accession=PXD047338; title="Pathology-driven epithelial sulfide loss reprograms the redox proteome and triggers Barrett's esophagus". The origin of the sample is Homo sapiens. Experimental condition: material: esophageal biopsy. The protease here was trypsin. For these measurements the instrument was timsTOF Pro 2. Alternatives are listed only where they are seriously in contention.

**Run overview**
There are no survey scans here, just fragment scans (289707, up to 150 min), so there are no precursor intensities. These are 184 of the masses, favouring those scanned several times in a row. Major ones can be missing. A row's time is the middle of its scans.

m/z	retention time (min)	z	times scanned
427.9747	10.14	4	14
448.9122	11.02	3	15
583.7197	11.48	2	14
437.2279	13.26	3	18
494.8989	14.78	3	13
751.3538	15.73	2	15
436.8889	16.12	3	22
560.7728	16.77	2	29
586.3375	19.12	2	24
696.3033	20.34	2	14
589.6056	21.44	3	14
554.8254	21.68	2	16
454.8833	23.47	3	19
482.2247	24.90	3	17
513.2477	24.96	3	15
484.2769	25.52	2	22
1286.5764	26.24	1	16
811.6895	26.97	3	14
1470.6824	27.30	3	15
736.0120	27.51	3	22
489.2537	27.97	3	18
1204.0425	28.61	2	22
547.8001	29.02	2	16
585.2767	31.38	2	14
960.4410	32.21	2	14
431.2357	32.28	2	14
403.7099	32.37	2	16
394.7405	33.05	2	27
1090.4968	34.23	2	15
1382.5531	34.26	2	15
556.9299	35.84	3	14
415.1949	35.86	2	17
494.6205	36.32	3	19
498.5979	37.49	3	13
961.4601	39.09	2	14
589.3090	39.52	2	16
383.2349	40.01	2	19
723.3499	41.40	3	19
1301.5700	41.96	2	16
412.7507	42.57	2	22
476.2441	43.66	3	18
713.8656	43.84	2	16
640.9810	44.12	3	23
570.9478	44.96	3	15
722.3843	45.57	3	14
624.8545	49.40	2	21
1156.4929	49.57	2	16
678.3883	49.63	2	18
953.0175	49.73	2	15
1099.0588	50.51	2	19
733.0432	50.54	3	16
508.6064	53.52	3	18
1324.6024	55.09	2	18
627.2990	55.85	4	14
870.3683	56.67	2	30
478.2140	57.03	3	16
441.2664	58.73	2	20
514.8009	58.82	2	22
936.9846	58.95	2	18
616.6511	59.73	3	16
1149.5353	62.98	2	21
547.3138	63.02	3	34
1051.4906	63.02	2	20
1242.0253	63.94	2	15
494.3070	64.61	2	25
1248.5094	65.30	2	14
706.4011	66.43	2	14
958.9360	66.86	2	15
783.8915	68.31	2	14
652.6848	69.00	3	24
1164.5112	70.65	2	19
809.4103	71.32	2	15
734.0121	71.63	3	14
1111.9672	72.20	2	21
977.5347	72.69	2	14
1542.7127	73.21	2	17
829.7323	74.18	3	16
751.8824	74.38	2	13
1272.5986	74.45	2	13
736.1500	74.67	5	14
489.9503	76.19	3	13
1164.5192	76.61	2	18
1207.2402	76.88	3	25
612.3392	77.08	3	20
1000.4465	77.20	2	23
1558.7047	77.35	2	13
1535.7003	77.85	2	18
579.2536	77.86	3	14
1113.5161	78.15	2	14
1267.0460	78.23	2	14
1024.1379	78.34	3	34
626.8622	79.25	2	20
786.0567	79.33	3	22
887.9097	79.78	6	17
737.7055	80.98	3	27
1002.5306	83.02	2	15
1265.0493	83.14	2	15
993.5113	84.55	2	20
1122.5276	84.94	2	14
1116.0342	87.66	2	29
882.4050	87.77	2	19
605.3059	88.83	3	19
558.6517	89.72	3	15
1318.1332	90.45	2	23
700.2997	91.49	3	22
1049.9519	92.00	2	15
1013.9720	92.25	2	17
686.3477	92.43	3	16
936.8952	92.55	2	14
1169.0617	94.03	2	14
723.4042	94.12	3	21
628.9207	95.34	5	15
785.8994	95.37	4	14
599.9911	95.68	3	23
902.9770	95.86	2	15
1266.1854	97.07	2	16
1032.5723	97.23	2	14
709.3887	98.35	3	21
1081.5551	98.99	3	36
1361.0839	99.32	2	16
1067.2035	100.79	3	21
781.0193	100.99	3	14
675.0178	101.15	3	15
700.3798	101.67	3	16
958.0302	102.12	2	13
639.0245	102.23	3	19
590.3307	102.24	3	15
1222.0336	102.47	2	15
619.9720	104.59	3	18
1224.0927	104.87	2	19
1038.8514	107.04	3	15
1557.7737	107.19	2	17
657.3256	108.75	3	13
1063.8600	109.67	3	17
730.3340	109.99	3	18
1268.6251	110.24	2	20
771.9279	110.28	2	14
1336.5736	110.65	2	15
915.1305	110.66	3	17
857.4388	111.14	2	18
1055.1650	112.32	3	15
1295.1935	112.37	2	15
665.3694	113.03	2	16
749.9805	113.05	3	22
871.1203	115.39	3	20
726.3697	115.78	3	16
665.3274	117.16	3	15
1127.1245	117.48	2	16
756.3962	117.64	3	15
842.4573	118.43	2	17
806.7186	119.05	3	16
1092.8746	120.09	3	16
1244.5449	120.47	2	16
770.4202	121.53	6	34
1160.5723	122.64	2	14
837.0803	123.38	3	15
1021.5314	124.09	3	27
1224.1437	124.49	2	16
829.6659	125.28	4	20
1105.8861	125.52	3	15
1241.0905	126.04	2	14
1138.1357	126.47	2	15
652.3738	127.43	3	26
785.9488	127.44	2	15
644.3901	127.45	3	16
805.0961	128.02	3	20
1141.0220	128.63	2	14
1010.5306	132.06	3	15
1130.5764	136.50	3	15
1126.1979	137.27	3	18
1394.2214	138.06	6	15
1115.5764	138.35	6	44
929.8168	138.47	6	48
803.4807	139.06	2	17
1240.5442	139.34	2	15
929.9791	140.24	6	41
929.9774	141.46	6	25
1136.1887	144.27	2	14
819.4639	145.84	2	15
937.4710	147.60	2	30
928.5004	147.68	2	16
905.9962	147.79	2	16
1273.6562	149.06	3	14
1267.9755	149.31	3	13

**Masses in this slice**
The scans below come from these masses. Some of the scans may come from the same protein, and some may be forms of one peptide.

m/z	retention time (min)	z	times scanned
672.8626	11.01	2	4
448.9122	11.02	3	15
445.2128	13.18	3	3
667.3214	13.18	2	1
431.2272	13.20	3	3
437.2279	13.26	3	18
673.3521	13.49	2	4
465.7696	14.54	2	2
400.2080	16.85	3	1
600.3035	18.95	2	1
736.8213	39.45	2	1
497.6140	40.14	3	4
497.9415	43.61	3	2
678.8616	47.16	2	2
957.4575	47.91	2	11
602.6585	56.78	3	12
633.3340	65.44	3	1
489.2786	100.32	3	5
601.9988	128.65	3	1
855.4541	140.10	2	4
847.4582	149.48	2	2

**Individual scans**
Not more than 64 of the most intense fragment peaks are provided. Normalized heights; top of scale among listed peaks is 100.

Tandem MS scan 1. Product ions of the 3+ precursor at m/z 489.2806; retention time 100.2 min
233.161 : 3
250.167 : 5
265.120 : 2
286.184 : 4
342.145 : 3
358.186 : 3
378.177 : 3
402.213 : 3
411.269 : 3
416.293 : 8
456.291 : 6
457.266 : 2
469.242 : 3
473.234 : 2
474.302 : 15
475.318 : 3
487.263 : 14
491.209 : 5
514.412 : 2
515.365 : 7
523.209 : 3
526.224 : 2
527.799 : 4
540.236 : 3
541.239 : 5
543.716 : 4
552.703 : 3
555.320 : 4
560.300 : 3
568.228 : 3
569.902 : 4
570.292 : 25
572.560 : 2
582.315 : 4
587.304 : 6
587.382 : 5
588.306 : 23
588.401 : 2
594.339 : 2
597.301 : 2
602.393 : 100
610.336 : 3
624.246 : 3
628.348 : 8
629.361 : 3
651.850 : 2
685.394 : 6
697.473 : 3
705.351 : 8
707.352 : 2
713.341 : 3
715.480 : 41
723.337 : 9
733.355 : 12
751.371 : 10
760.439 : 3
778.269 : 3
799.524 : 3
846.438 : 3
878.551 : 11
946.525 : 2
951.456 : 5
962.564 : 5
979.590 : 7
Fragment assignments: y3 (416.293); y4 (515.365); y5 (602.393); y6 (715.480); y7 (878.551); y8 (979.590); y10^2+ (628.348); b4 (487.263); b5 (588.306); b6 (751.371); y2-17 (286.184); y6-18 (697.473); y8-17 (962.564); b4-18 (469.242); b5-18 (570.292); b6-18 (733.355); b7-18 (846.438); b11-17^2+ (651.850); int. TY (265.120); int. SVLR (456.291)
Matches:
1) PLFETYLSVLRK: 0.99
Source protein: Keratin, type II cytoskeletal 4 (KRT4, P19013) (or a close relative), a common contaminant

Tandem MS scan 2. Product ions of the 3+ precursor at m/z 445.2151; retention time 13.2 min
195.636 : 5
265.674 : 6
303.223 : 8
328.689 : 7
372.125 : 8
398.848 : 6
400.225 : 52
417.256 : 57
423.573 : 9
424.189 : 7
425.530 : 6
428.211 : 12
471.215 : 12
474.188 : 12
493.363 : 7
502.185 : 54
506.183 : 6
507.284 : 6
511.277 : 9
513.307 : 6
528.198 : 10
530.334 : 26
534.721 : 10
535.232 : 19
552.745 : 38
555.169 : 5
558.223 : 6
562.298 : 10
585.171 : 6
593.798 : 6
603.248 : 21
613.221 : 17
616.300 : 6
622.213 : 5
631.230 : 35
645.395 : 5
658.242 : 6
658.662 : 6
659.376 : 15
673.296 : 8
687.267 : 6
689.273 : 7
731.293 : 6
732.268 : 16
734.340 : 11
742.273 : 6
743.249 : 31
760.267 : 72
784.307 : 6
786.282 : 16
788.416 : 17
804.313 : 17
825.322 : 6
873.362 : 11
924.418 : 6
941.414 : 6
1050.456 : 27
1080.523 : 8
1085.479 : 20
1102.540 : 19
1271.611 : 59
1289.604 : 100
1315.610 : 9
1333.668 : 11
Fragment assignments: y3 (417.256); y4 (530.334); y4^2+ (265.674); y5 (659.376); y6 (788.416); y7 (941.414); y7^2+ (471.215); y8^2+ (552.745); b6 (804.313); y3-17 (400.225); y4-17 (513.307); y7-17 (924.418); b4-18 (528.198); b5-17 (658.242); b6-18 (786.282)
Matches:
1) TKYEEEINKR with an aluminium ion in place of three protons (+23.958 Da) (unlocalised): 0.90
Source protein: Keratin, type II cytoskeletal 4 (KRT4, P19013) (or a close relative), a common contaminant

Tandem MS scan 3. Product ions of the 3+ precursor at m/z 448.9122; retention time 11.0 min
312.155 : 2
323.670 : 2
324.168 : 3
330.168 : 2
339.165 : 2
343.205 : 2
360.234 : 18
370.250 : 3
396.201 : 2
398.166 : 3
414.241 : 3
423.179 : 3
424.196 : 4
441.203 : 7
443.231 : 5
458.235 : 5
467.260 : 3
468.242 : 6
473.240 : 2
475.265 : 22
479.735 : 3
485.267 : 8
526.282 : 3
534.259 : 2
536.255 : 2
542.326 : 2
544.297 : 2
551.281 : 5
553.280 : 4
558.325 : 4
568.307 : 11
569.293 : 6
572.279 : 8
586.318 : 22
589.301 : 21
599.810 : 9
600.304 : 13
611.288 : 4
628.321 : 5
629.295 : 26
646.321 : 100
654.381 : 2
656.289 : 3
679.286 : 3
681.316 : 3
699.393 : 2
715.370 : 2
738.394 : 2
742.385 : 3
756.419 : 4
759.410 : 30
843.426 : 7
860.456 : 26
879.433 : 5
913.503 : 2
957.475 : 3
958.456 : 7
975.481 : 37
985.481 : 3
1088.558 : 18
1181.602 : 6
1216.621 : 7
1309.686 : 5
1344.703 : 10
Fragment assignments: y3 (360.234); y4 (475.265); y5 (589.301); y6 (646.321); y6^2+ (323.670); y7 (759.410); y8 (860.456); y9 (975.481); y10 (1088.558); y11 (1216.621); b3 (370.250); b4 (485.267); b5 (586.318); b6 (699.393); b7 (756.419); b9 (985.481); y3-17 (343.205); y4-17 (458.235); y5-17 (572.279); y6-18 (628.321); y6-17 (629.295); y7-17 (742.385); y8-17 (843.426); y9-18 (957.475); y9-17 (958.456); y9-17^2+ (479.735); y11-18^2+ (599.810); y11-17^2+ (600.304); b4-18 (467.260); b4-17 (468.242); b5-18 (568.307); b5-17 (569.293); a5 (558.325); p-17^3+ (443.231)
Matches:
1) KQLDTLGNDKGR: 0.99
Source protein: Keratin, type II cytoskeletal 4 (KRT4, P19013) (or a close relative), a common contaminant

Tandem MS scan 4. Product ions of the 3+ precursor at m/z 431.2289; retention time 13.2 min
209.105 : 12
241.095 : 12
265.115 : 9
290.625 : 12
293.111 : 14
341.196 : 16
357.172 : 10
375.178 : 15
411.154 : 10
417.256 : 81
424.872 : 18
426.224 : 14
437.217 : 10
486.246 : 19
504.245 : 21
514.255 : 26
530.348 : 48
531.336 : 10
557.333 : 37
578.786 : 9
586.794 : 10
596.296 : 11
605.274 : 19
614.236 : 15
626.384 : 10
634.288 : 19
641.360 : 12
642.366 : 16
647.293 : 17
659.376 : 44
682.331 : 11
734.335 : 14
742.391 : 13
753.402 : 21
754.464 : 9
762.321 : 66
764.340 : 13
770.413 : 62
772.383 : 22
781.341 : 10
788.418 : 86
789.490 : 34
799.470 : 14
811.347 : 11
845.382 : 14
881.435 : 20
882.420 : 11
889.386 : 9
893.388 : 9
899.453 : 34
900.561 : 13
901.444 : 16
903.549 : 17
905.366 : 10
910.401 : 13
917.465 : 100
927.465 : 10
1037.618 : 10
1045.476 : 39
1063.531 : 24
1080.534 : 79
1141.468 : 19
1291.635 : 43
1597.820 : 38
Against scan 2, this peptide measures about 41.96 Da lighter. Shared peaks include that scan's y3, y5 and y6.
Fragment assignments: y3 (417.256); y4 (530.348); y5 (659.376); y6 (788.418); y7 (917.465); y8 (1080.534); b4 (504.245); b6 (762.321); y5-17 (642.366); y6-18 (770.413); y7-18 (899.453); y9-17^2+ (596.296); a6 (734.335); int. YE-28 (265.115); int. YE (293.111)
Matches:
1) T(-18.01)KYEEEINKR: 0.90
Source protein: Keratin, type II cytoskeletal 4 (KRT4, P19013) (or a close relative), a common contaminant

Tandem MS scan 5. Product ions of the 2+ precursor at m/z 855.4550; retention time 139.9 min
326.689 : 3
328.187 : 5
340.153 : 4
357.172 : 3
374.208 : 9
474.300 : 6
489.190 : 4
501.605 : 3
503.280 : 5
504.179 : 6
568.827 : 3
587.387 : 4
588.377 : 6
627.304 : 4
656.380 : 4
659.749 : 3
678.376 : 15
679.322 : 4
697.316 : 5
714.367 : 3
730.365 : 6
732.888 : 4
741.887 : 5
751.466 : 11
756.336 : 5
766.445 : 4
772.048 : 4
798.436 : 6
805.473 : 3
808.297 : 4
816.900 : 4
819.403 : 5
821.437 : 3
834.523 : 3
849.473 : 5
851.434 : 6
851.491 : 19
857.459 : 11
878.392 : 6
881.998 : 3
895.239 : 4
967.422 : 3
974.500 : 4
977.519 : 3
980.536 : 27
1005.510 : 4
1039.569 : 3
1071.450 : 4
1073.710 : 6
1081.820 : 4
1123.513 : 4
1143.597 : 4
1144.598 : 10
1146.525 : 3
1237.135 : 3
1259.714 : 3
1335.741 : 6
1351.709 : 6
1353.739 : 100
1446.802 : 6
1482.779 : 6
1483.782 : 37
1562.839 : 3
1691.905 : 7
Fragment assignments: y4 (474.300); y5 (587.387); y7 (851.491); y8 (980.536); y11 (1353.739); y12 (1482.779); y12^2+ (741.887); y13^2+ (798.436); b3 (357.172); b6 (730.365); b9 (1123.513); y11-18 (1335.741); y12-18^2+ (732.888); b3-17 (340.153)
Matches:
1) NLEP(+15.99)LFETYLSVLR: 0.35
2) another sequence or form: 0.65
Source protein: Keratin, type II cytoskeletal 4 (KRT4, P19013) (or a close relative), a common contaminant, if the peptide is right

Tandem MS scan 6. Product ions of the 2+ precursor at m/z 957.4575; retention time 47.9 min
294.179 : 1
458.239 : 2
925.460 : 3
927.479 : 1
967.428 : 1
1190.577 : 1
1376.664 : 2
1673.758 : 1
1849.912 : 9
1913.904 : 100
Fragment assignments: y2 (294.179); y8 (967.428); b10 (1190.577); b12 (1376.664); p-64^2+ (925.460); p (1913.904)
Matches:
1) LQSELKTM(+15.99)QDSVEDFK: 0.90
Source protein: Keratin, type II cytoskeletal 4 (KRT4, P19013) (or a close relative), a common contaminant

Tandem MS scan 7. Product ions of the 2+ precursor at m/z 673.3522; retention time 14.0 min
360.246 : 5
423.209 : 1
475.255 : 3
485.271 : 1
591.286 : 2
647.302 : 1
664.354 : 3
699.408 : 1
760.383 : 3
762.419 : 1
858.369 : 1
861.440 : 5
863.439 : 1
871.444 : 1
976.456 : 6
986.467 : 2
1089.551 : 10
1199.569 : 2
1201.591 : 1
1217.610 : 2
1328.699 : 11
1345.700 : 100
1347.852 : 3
Compared with scan 3, this peptide measures about 0.98 Da heavier. The peaks in common include scan 3's b4, b6 and y4. Shifted by that mass: scan 3's b9 to 986.467, y6 to 647.302, y7 to 760.383, y8 to 861.440, y9 to 976.456.
Fragment assignments: y4 (475.255); y6 (647.302); y7 (760.383); y8 (861.440); y9 (976.456); y10 (1089.551); y11 (1217.610); b4 (485.271); b6 (699.408); b8 (871.444); b9 (986.467); y11-18 (1199.569); p-18^2+ (664.354); p (1345.700)
Matches:
1) KQLDTLGN(+0.98)DKGR: 0.98
Source protein: Keratin, type II cytoskeletal 4 (KRT4, P19013) (or a close relative), a common contaminant

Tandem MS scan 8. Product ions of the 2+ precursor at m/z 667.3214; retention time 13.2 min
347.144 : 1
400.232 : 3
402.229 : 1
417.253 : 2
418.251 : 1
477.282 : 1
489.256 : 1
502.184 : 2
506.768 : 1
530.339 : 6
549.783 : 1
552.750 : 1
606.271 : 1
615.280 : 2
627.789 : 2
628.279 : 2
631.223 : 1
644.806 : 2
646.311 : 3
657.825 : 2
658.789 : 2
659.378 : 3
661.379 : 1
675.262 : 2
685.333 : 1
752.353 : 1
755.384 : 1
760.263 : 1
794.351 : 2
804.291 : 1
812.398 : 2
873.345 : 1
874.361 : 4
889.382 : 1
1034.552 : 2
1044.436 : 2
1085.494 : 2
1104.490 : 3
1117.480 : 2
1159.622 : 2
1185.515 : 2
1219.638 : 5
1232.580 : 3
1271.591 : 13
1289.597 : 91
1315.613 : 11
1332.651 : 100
Fragment assignments: y3 (417.253); y4 (530.339); y5 (659.378); y6 (812.398); y8 (1104.490); y8^2+ (552.750); y9 (1232.580); b5 (675.262); b6 (804.291); y3-17 (400.232)
Matches:
1) TKYEEEINKR, carrying an aluminium ion in place of three protons (+23.958 Da) at an undetermined site: 0.40
2) another sequence or form: 0.60
Source protein: Keratin, type II cytoskeletal 4 (KRT4, P19013) (or a close relative), a common contaminant, if the peptide is right

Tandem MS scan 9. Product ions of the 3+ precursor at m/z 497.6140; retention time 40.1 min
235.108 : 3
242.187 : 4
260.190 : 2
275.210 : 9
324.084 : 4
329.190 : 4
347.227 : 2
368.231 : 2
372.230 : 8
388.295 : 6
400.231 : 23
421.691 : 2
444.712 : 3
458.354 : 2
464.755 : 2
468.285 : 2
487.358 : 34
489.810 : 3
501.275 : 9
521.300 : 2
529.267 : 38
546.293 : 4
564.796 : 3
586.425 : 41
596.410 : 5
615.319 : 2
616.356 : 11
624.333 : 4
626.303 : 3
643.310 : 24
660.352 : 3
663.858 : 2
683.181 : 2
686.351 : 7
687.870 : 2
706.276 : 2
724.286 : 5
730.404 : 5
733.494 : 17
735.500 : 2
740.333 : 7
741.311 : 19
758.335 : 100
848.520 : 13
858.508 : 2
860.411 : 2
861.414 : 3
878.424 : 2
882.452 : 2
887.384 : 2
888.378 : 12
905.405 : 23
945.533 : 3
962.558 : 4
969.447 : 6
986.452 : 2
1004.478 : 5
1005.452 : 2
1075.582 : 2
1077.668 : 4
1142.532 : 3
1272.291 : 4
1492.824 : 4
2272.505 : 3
Fragment assignments: y2 (275.210); y3 (388.295); y4 (487.358); y5 (586.425); y6 (733.494); y7 (848.520); y8 (962.558); b3 (329.190); b4 (400.231); b5 (529.267); b6 (643.310); b7 (758.335); b8 (905.405); b9 (1004.478); y8-17 (945.533); b7-18 (740.333); b7-17 (741.311); b8-18 (887.384); b8-17 (888.378); b9-18 (986.452); b12-18^2+ (663.858); a5 (501.275); a6 (615.319); int. LK (242.187)
Matches:
1) RTAAENDFVVLKK: 0.99
Source protein: Keratin, type II cytoskeletal 4 (KRT4, P19013) (or a close relative), a common contaminant

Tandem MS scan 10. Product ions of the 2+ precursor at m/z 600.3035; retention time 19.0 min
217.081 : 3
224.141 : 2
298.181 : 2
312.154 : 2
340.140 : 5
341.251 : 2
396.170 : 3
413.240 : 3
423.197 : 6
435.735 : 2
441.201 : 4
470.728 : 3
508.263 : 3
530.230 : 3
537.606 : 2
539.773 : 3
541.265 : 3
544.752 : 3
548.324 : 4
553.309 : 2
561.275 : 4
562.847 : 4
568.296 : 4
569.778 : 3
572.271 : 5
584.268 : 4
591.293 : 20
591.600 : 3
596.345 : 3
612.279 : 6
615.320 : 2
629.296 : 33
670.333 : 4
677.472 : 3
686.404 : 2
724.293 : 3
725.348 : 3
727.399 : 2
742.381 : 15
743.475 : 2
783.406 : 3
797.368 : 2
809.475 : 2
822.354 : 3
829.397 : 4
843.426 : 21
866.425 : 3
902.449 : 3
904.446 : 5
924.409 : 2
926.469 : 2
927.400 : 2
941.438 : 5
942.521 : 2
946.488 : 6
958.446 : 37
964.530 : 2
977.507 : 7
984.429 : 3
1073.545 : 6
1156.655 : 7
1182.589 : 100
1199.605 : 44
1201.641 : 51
Fragment assignments: y5 (572.271); y6 (629.296); y7 (742.381); y8 (843.426); y9 (958.446); b7 (725.348); y6-17 (612.279); y9-17 (941.438); y9-18^2+ (470.728); b2-18 (224.141); b4-17 (441.201); b5-18 (553.309); b8-18 (822.354); p-18^2+ (591.293)
Matches:
1) QLDTLGN(-17.03)DKGR: 0.70
2) another sequence or form: 0.30
Source protein: Keratin, type II cytoskeletal 4 (KRT4, P19013) (or a close relative), a common contaminant, if the peptide is right

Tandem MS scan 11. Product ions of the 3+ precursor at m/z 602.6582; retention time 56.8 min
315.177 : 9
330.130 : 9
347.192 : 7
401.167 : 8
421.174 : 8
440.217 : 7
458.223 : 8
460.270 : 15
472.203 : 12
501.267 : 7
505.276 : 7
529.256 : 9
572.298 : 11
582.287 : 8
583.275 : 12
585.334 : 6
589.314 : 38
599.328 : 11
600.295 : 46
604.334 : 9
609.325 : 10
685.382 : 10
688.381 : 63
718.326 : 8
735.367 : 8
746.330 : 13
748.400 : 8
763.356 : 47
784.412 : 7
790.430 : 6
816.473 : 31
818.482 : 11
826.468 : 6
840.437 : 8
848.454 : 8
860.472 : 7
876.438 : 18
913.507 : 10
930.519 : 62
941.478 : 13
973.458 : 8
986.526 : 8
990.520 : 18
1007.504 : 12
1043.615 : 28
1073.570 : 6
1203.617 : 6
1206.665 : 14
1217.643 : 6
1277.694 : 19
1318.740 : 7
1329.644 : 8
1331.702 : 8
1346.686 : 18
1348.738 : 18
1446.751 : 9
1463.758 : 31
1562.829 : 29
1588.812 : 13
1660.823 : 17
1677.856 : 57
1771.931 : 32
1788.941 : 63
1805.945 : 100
Fragment assignments: y3 (347.192); y4 (460.270); y5 (589.314); y6 (688.381); y7 (816.473); y8 (930.519); y10 (1206.665); y11 (1277.694); y12 (1348.738); y13 (1463.758); y14 (1562.829); y15 (1677.856); b4 (458.223); b5 (529.256); b6 (600.295); b7 (763.356); b8 (876.438); b11 (1217.643); b11^2+ (609.325); b12 (1346.686); b14 (1588.812); y12-17 (1331.702); y15-17 (1660.823); b6-18 (582.287); b7-17 (746.330); b9-17 (973.458); b12-17 (1329.644); a6 (572.298); p (1805.945)
Matches:
1) KDVDAAYLNKVELEAK: 0.99
Source protein: Keratin, type II cytoskeletal 4 (KRT4, P19013) (or a close relative), a common contaminant

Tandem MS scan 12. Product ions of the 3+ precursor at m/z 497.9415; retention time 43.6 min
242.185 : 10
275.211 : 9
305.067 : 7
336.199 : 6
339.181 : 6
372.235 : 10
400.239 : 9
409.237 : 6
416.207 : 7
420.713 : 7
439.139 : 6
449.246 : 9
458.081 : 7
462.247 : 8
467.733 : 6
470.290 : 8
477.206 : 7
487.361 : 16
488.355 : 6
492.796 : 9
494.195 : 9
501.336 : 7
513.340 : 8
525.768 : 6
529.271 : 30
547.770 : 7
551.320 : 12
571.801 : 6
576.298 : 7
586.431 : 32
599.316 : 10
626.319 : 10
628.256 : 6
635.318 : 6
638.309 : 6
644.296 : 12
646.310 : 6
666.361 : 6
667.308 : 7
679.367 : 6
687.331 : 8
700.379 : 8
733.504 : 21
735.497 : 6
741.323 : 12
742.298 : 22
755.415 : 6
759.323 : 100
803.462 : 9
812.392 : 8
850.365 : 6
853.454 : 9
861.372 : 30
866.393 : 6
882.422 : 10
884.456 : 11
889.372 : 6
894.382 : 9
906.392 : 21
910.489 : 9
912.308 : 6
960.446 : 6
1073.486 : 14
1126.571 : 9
Compared with scan 9, the neutral mass is about 0.98 Da heavier. Recurring here: that scan's b5, y2, y4, y5 and y6. Moved by the same mass: that scan's b6 to 644.296, b7 to 759.323, b8 to 906.392.
Fragment assignments: y2 (275.211); y4 (487.361); y5 (586.431); y6 (733.504); b5 (529.271); b6 (644.296); b7 (759.323); b8 (906.392); b7-18 (741.323); b7-17 (742.298); b8-17 (889.372)
Matches:
1) RTAAEN(+0.98)DFVVLKK: 0.98
Source protein: Keratin, type II cytoskeletal 4 (KRT4, P19013) (or a close relative), a common contaminant

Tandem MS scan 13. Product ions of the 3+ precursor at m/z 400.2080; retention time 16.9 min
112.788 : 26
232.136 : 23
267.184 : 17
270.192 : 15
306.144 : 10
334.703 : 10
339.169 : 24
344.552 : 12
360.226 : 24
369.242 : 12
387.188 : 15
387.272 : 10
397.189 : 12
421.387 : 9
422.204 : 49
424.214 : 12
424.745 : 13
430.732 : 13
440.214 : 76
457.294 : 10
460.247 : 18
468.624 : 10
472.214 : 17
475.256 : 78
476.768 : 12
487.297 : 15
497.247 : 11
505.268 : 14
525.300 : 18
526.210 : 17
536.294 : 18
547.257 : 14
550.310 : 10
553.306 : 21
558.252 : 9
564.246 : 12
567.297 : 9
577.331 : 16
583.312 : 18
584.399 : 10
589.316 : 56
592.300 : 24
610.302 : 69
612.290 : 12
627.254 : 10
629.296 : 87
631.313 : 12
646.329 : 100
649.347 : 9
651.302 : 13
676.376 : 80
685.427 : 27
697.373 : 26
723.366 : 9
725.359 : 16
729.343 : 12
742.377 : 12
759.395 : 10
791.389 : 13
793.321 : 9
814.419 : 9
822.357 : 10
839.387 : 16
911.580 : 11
Relative to scan 3, this peptide measures about 146.11 Da lighter. The peaks in common include that scan's y4 and y6. Moved by the same mass: scan 3's b5 to 440.214 (b4 here), b9 to 839.387 (b8 here).
Fragment assignments: y2 (232.136); y4 (475.256); y5 (589.316); y6 (646.329); y8^2+ (430.732); b3 (339.169); b4 (440.214); b5 (553.306); b8 (839.387); y6-17 (629.296); y7-17 (742.377); b4-18 (422.204); b6-18 (592.300); b8-17 (822.357); a5 (525.300)
Matches:
1) QLD(-18.01)TLGNDKGR: 0.80
2) another sequence or form: 0.20
Source protein: Keratin, type II cytoskeletal 4 (KRT4, P19013) (or a close relative), a common contaminant, if the peptide is right

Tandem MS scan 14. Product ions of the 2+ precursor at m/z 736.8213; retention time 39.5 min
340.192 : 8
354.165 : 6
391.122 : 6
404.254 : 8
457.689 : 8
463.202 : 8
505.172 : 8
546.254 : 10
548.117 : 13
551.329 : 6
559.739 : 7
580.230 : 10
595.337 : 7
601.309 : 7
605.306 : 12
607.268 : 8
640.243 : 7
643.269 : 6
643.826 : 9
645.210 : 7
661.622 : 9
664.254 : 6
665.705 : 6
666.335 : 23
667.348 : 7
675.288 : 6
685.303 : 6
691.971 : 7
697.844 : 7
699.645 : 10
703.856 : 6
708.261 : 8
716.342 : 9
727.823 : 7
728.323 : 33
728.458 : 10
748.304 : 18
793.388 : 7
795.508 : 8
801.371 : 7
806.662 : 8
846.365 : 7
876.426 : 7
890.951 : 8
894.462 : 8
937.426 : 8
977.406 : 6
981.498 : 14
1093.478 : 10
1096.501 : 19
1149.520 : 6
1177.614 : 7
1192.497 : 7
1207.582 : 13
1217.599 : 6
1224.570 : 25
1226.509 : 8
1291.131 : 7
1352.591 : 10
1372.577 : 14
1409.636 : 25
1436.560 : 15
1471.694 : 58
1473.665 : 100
Fragment assignments: y3 (404.254); y4 (551.329); y5 (666.335); y7 (894.462); y8 (981.498); y9 (1096.501); y10 (1224.570); p-18^2+ (727.823); p-17^2+ (728.323)
Matches:
1) TM(+15.99)QDSVEDFK(+27.99)TK: 0.75
2) TM(+15.99)QDSVEDFKTK(+27.99): 0.15
3) another sequence or form: 0.10
The doubt is over which residue is modified.
Source protein: Keratin, type II cytoskeletal 4 (KRT4, P19013) (or a close relative), a common contaminant

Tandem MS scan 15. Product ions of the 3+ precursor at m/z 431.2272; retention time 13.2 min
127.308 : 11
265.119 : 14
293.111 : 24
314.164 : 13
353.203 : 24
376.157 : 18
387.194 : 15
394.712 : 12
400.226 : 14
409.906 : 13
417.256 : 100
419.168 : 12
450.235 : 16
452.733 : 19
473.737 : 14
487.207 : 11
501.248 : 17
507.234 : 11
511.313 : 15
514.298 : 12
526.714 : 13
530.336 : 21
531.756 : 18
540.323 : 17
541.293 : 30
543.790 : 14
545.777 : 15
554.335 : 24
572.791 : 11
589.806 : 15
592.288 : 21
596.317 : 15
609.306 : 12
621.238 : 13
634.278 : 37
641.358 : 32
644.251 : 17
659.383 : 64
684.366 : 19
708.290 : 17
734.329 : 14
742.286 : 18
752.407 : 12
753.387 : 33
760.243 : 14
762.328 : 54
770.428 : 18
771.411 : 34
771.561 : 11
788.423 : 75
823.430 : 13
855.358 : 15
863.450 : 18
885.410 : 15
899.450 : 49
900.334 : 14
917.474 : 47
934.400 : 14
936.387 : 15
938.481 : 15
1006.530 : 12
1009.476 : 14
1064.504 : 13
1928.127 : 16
Same precursor as scan 4 and at about the same time. A modification may sit on another residue here, which would move the fragments between the two sites. Shared peaks include that scan's b6, y3, y4, y5 and y6.
Fragment assignments: y3 (417.256); y4 (530.336); y5 (659.383); y6 (788.423); y6^2+ (394.712); y7 (899.450); y7^2+ (450.235); y8^2+ (531.756); b6 (762.328); y3-17 (400.226); y6-18 (770.428); y6-17 (771.411); a6 (734.329)
Matches:
1) TKYE(-18.01)EEINKR: 0.85
2) T(-18.01)KYEEEINKR: 0.05
The doubt is over which residue is modified.
Source protein: Keratin, type II cytoskeletal 4 (KRT4, P19013) (or a close relative), a common contaminant

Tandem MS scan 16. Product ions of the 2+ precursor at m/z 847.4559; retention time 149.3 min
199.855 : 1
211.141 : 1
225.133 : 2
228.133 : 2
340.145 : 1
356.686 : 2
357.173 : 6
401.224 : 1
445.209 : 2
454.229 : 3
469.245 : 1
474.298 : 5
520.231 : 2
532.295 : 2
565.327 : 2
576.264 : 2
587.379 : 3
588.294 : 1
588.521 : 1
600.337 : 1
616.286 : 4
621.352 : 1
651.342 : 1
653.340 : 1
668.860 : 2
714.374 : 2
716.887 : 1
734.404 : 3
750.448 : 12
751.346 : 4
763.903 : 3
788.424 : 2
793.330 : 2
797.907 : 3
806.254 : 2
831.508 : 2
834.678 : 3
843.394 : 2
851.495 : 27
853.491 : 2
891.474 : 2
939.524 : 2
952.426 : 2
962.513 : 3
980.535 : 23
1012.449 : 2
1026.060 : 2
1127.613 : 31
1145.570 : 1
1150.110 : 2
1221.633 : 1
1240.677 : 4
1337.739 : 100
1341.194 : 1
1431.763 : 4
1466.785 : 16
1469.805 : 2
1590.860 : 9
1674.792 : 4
Fragment assignments: y4 (474.298); y5 (587.379); y6 (750.448); y7 (851.495); y8 (980.535); y9 (1127.613); y10 (1240.677); y11 (1337.739); y12 (1466.785); b2 (228.133); b3 (357.173); b4 (454.229); b6 (714.374); y8-18 (962.513); b3-17 (340.145); int. PL (211.141)
Matches:
1) NLEPLFETYLSVLR: 0.99
Source protein: Keratin, type II cytoskeletal 4 (KRT4, P19013) (or a close relative), a common contaminant

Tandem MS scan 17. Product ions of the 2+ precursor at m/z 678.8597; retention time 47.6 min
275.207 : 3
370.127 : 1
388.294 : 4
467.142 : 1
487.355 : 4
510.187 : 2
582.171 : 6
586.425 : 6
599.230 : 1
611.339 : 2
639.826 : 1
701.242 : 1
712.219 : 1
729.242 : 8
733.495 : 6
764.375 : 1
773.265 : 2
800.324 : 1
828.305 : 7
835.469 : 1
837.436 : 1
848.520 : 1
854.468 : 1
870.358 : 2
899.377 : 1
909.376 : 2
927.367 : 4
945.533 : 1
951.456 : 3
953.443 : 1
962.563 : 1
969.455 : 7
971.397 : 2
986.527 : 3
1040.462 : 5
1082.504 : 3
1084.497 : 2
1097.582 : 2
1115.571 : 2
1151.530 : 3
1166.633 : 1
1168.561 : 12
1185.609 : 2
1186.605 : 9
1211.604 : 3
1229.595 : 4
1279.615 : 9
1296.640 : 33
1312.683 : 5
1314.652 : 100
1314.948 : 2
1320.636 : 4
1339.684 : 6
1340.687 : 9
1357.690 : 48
Fragment assignments: y2 (275.207); y3 (388.294); y4 (487.355); y5 (586.425); y6 (733.495); y7 (848.520); y8 (962.563); b8 (870.358); b10 (1082.504); y8-17 (945.533)
Matches:
1) TAAENDFVVLKK plus a sodium ion in place of a proton (+21.982 Da), site not determined: 0.40
2) another sequence or form: 0.60
Source protein: Keratin, type II cytoskeletal 4 (KRT4, P19013) (or a close relative), a common contaminant, if the peptide is right

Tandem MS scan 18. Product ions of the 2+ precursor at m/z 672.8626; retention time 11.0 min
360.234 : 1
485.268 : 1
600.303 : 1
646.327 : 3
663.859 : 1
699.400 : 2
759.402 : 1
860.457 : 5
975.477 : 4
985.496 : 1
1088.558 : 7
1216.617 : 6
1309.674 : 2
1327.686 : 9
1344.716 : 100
Same neutral mass as scan 3, in a different charge state and at about the same time. Recurring here: that scan's b9, y3, y6, y7, y8, y9, y10 and y11.
Fragment assignments: y3 (360.234); y6 (646.327); y7 (759.402); y8 (860.457); y9 (975.477); y10 (1088.558); y11 (1216.617); b4 (485.268); b6 (699.400); b9 (985.496); y11-17^2+ (600.303); p-18^2+ (663.859); p (1344.716)
Matches:
1) KQLDTLGNDKGR: 0.99
Source protein: Keratin, type II cytoskeletal 4 (KRT4, P19013) (or a close relative), a common contaminant

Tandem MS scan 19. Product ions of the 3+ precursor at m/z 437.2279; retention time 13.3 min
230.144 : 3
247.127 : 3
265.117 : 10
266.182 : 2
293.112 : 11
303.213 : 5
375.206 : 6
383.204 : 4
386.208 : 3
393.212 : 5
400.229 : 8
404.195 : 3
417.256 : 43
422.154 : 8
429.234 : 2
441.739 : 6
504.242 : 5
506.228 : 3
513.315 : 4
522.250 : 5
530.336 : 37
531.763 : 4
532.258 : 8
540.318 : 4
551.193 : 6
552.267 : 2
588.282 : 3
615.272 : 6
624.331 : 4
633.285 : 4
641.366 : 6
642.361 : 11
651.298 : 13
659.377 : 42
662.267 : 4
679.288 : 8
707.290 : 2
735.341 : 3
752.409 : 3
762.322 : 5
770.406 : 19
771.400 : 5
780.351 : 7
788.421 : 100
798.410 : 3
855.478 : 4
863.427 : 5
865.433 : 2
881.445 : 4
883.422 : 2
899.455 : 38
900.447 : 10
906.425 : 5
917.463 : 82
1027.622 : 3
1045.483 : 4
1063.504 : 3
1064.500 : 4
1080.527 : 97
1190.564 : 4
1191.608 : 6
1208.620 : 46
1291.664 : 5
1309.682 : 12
Relative to scan 4, the neutral mass is about 18.00 Da heavier. Shared peaks include scan 4's y3, y4, y5, y6, y7 and y8. Shifted by that mass: that scan's b4 to 522.250.
Fragment assignments: y2 (303.213); y3 (417.256); y4 (530.336); y5 (659.377); y6 (788.421); y7 (917.463); y8 (1080.527); y9 (1208.620); b3 (393.212); b4 (522.250); b5 (651.298); b6 (780.351); b8^2+ (504.242); y3-17 (400.229); y4-17 (513.315); y5-18 (641.366); y5-17 (642.361); y6-18 (770.406); y6-17 (771.400); y6-17^2+ (386.208); y7-18 (899.455); y7-17 (900.447); y8-17 (1063.504); y8-18^2+ (531.763); y8-17^2+ (532.258); y9-17 (1191.608); b3-18 (375.206); b5-18 (633.285); b6-18 (762.322); int. YE-28 (265.117); int. YE (293.112); int. YEE (422.154); int. YEEE (551.193)
Matches:
1) TKYEEEINKR: 0.99
Source protein: Keratin, type II cytoskeletal 4 (KRT4, P19013) (or a close relative), a common contaminant

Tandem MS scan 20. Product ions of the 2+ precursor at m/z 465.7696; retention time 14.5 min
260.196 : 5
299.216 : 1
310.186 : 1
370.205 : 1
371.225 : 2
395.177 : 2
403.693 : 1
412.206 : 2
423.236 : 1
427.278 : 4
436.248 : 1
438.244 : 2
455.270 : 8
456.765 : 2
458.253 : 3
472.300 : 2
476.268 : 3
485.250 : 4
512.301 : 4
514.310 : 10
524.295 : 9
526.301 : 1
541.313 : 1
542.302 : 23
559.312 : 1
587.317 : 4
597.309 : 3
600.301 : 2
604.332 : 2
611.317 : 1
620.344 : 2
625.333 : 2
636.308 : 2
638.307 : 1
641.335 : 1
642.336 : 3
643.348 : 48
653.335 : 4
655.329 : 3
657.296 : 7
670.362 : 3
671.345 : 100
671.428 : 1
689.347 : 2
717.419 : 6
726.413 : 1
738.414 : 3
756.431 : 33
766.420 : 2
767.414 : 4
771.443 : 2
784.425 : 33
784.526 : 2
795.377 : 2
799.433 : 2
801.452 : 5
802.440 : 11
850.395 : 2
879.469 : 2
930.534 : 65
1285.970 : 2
Fragment assignments: y2 (260.196); y4 (476.268); y5 (604.332); y6 (717.419); b4 (455.270); b5 (542.302); b6 (671.345); b7 (784.425); y3-18 (371.225); y4-18 (458.253); b3-17 (310.186); b4-17 (438.244); b5-18 (524.295); b6-18 (653.335); b7-18 (766.420); b7-17 (767.414); a3 (299.216); a4 (427.278); a5 (514.310); a6 (643.348); a7 (756.431); p-18^2+ (456.765); p (930.534)
Matches:
1) GRLQSELK: 0.99
Source protein: Keratin, type II cytoskeletal 4 (KRT4, P19013) (or a close relative), a common contaminant

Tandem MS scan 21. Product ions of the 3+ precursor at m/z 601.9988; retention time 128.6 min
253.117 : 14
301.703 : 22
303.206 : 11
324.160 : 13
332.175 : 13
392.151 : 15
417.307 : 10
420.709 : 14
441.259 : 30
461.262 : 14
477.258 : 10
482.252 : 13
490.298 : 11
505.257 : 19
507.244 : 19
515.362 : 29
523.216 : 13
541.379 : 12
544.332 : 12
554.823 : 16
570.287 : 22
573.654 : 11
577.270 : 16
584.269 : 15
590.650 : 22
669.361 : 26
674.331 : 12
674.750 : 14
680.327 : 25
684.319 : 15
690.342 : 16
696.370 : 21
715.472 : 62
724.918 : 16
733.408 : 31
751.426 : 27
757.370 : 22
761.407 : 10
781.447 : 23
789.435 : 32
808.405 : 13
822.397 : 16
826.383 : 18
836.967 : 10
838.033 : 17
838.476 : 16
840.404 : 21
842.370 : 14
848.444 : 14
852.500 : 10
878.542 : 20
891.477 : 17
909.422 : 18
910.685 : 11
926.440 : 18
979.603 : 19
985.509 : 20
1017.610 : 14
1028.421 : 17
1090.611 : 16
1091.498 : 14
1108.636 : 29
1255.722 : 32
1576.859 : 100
Relative to scan 1, the neutral mass is about 338.15 Da heavier. Recurring here: scan 1's y4, y6, y7 and y8.
Fragment assignments: y4 (515.362); y5^2+ (301.703); y6 (715.472); y7 (878.542); y8 (979.603); y8^2+ (490.298); y9 (1108.636); y9^2+ (554.823); y10 (1255.722); y13 (1576.859); b6 (696.370); y9-18 (1090.611); y12-17^2+ (724.918); y14-17^2+ (836.967); b8-17 (909.422); int. ETYL (507.244)
Matches:
1) NLE(-18.01)PLFETYLSVLRK: 0.80
2) another sequence or form: 0.20
Source protein: Keratin, type II cytoskeletal 4 (KRT4, P19013) (or a close relative), a common contaminant, if the peptide is right

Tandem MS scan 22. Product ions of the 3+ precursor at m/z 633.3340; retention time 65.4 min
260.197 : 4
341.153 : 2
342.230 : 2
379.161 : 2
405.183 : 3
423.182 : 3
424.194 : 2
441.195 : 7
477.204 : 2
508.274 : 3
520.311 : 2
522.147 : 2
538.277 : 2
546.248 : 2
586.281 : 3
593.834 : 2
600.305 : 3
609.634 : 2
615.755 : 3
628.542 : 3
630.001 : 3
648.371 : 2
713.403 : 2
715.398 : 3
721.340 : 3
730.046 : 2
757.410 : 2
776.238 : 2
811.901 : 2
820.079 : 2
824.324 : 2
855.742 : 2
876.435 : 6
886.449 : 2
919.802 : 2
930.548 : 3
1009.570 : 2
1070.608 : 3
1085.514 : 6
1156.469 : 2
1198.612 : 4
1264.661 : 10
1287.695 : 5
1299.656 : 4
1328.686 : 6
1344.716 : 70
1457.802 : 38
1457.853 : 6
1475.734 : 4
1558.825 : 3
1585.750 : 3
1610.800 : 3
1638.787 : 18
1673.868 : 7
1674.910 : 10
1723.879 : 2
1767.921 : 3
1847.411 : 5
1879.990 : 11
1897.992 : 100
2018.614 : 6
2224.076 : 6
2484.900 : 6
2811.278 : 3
Fragment assignments: y2 (260.197); y8 (930.548); y11 (1287.695); y12 (1344.716); y13 (1457.802); y14 (1558.825); y15 (1673.868); b4 (441.195); b15 (1638.787); b16^2+ (876.435); b4-18 (423.182); a15 (1610.800); p (1897.992)
Matches:
1) (-17.03)-QLDTLGNDKGRLQSELK: 0.99
Source protein: Keratin, type II cytoskeletal 4 (KRT4, P19013) (or a close relative), a common contaminant

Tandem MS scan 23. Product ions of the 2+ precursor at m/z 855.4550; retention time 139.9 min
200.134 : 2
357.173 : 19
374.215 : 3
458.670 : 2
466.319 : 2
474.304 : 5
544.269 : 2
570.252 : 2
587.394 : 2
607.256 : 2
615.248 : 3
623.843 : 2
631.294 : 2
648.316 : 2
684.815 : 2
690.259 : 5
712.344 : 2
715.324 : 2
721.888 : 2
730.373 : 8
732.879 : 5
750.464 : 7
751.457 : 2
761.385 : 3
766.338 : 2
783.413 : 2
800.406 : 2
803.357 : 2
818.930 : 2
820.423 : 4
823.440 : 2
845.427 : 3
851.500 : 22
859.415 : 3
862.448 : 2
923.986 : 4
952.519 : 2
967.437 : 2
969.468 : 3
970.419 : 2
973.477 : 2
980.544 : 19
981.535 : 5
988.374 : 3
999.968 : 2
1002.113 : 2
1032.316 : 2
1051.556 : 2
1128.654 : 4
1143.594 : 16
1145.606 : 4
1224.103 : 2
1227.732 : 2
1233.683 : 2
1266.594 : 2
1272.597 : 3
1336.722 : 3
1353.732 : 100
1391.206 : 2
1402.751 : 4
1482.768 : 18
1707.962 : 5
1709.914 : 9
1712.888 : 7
Fragment assignments: none made
Matches: unknown

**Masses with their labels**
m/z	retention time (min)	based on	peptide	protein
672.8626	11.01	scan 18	KQLDTLGNDKGR	KRT4 (or a close relative), a contaminant
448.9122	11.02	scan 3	KQLDTLGNDKGR	KRT4 (or a close relative), a contaminant
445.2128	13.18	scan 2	TKYEEEINKR + an aluminium ion in place of three protons (+23.958 Da) (site open)	KRT4 (or a close relative), a contaminant
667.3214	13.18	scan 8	TKYEEEINKR with an aluminium ion in place of three protons (+23.958 Da) (unlocalised) (only a guess)	KRT4 (or a close relative), a contaminant, if the peptide is right
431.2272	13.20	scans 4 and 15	T(-18.01)KYEEEINKR	KRT4 (or a close relative), a contaminant
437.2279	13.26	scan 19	TKYEEEINKR	KRT4 (or a close relative), a contaminant
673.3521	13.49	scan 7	KQLDTLGN(+0.98)DKGR	KRT4 (or a close relative), a contaminant
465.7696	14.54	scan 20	GRLQSELK	KRT4 (or a close relative), a contaminant
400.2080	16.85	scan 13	QLD(-18.01)TLGNDKGR (uncertain)	KRT4 (or a close relative), a contaminant, if the peptide is right
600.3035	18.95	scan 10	QLDTLGN(-17.03)DKGR (uncertain)	KRT4 (or a close relative), a contaminant, if the peptide is right
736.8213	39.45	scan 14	TM(+15.99)QDSVEDFK(+27.99)TK (site uncertain)	KRT4 (or a close relative), a contaminant
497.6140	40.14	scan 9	RTAAENDFVVLKK	KRT4 (or a close relative), a contaminant
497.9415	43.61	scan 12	RTAAEN(+0.98)DFVVLKK	KRT4 (or a close relative), a contaminant
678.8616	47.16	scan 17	TAAENDFVVLKK with a sodium ion in place of a proton (+21.982 Da); the site is not settled (only a guess)	KRT4 (or a close relative), a contaminant, if the peptide is right
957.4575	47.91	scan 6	LQSELKTM(+15.99)QDSVEDFK	KRT4 (or a close relative), a contaminant
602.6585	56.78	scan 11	KDVDAAYLNKVELEAK	KRT4 (or a close relative), a contaminant
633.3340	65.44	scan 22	(-17.03)-QLDTLGNDKGRLQSELK	KRT4 (or a close relative), a contaminant
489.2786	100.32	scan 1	PLFETYLSVLRK	KRT4 (or a close relative), a contaminant
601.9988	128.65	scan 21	NLE(-18.01)PLFETYLSVLRK (uncertain)	KRT4 (or a close relative), a contaminant, if the peptide is right
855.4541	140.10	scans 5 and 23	NLEP(+15.99)LFETYLSVLR (only a guess)	KRT4 (or a close relative), a contaminant, if the peptide is right
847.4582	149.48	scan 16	NLEPLFETYLSVLR	KRT4 (or a close relative), a contaminant

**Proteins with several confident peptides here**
- Scans 1, 2, 3, 4, 6, 7, 9, 11, 12, 14, 15, 16, 18, 19, 20 and 22: 10 peptides of Keratin, type II cytoskeletal 4 (KRT4, P19013), a common contaminant. These scans cover residues 183-261 of its 520 residues. Scans 5, 8, 10, 13, 17 and 21 may belong here too.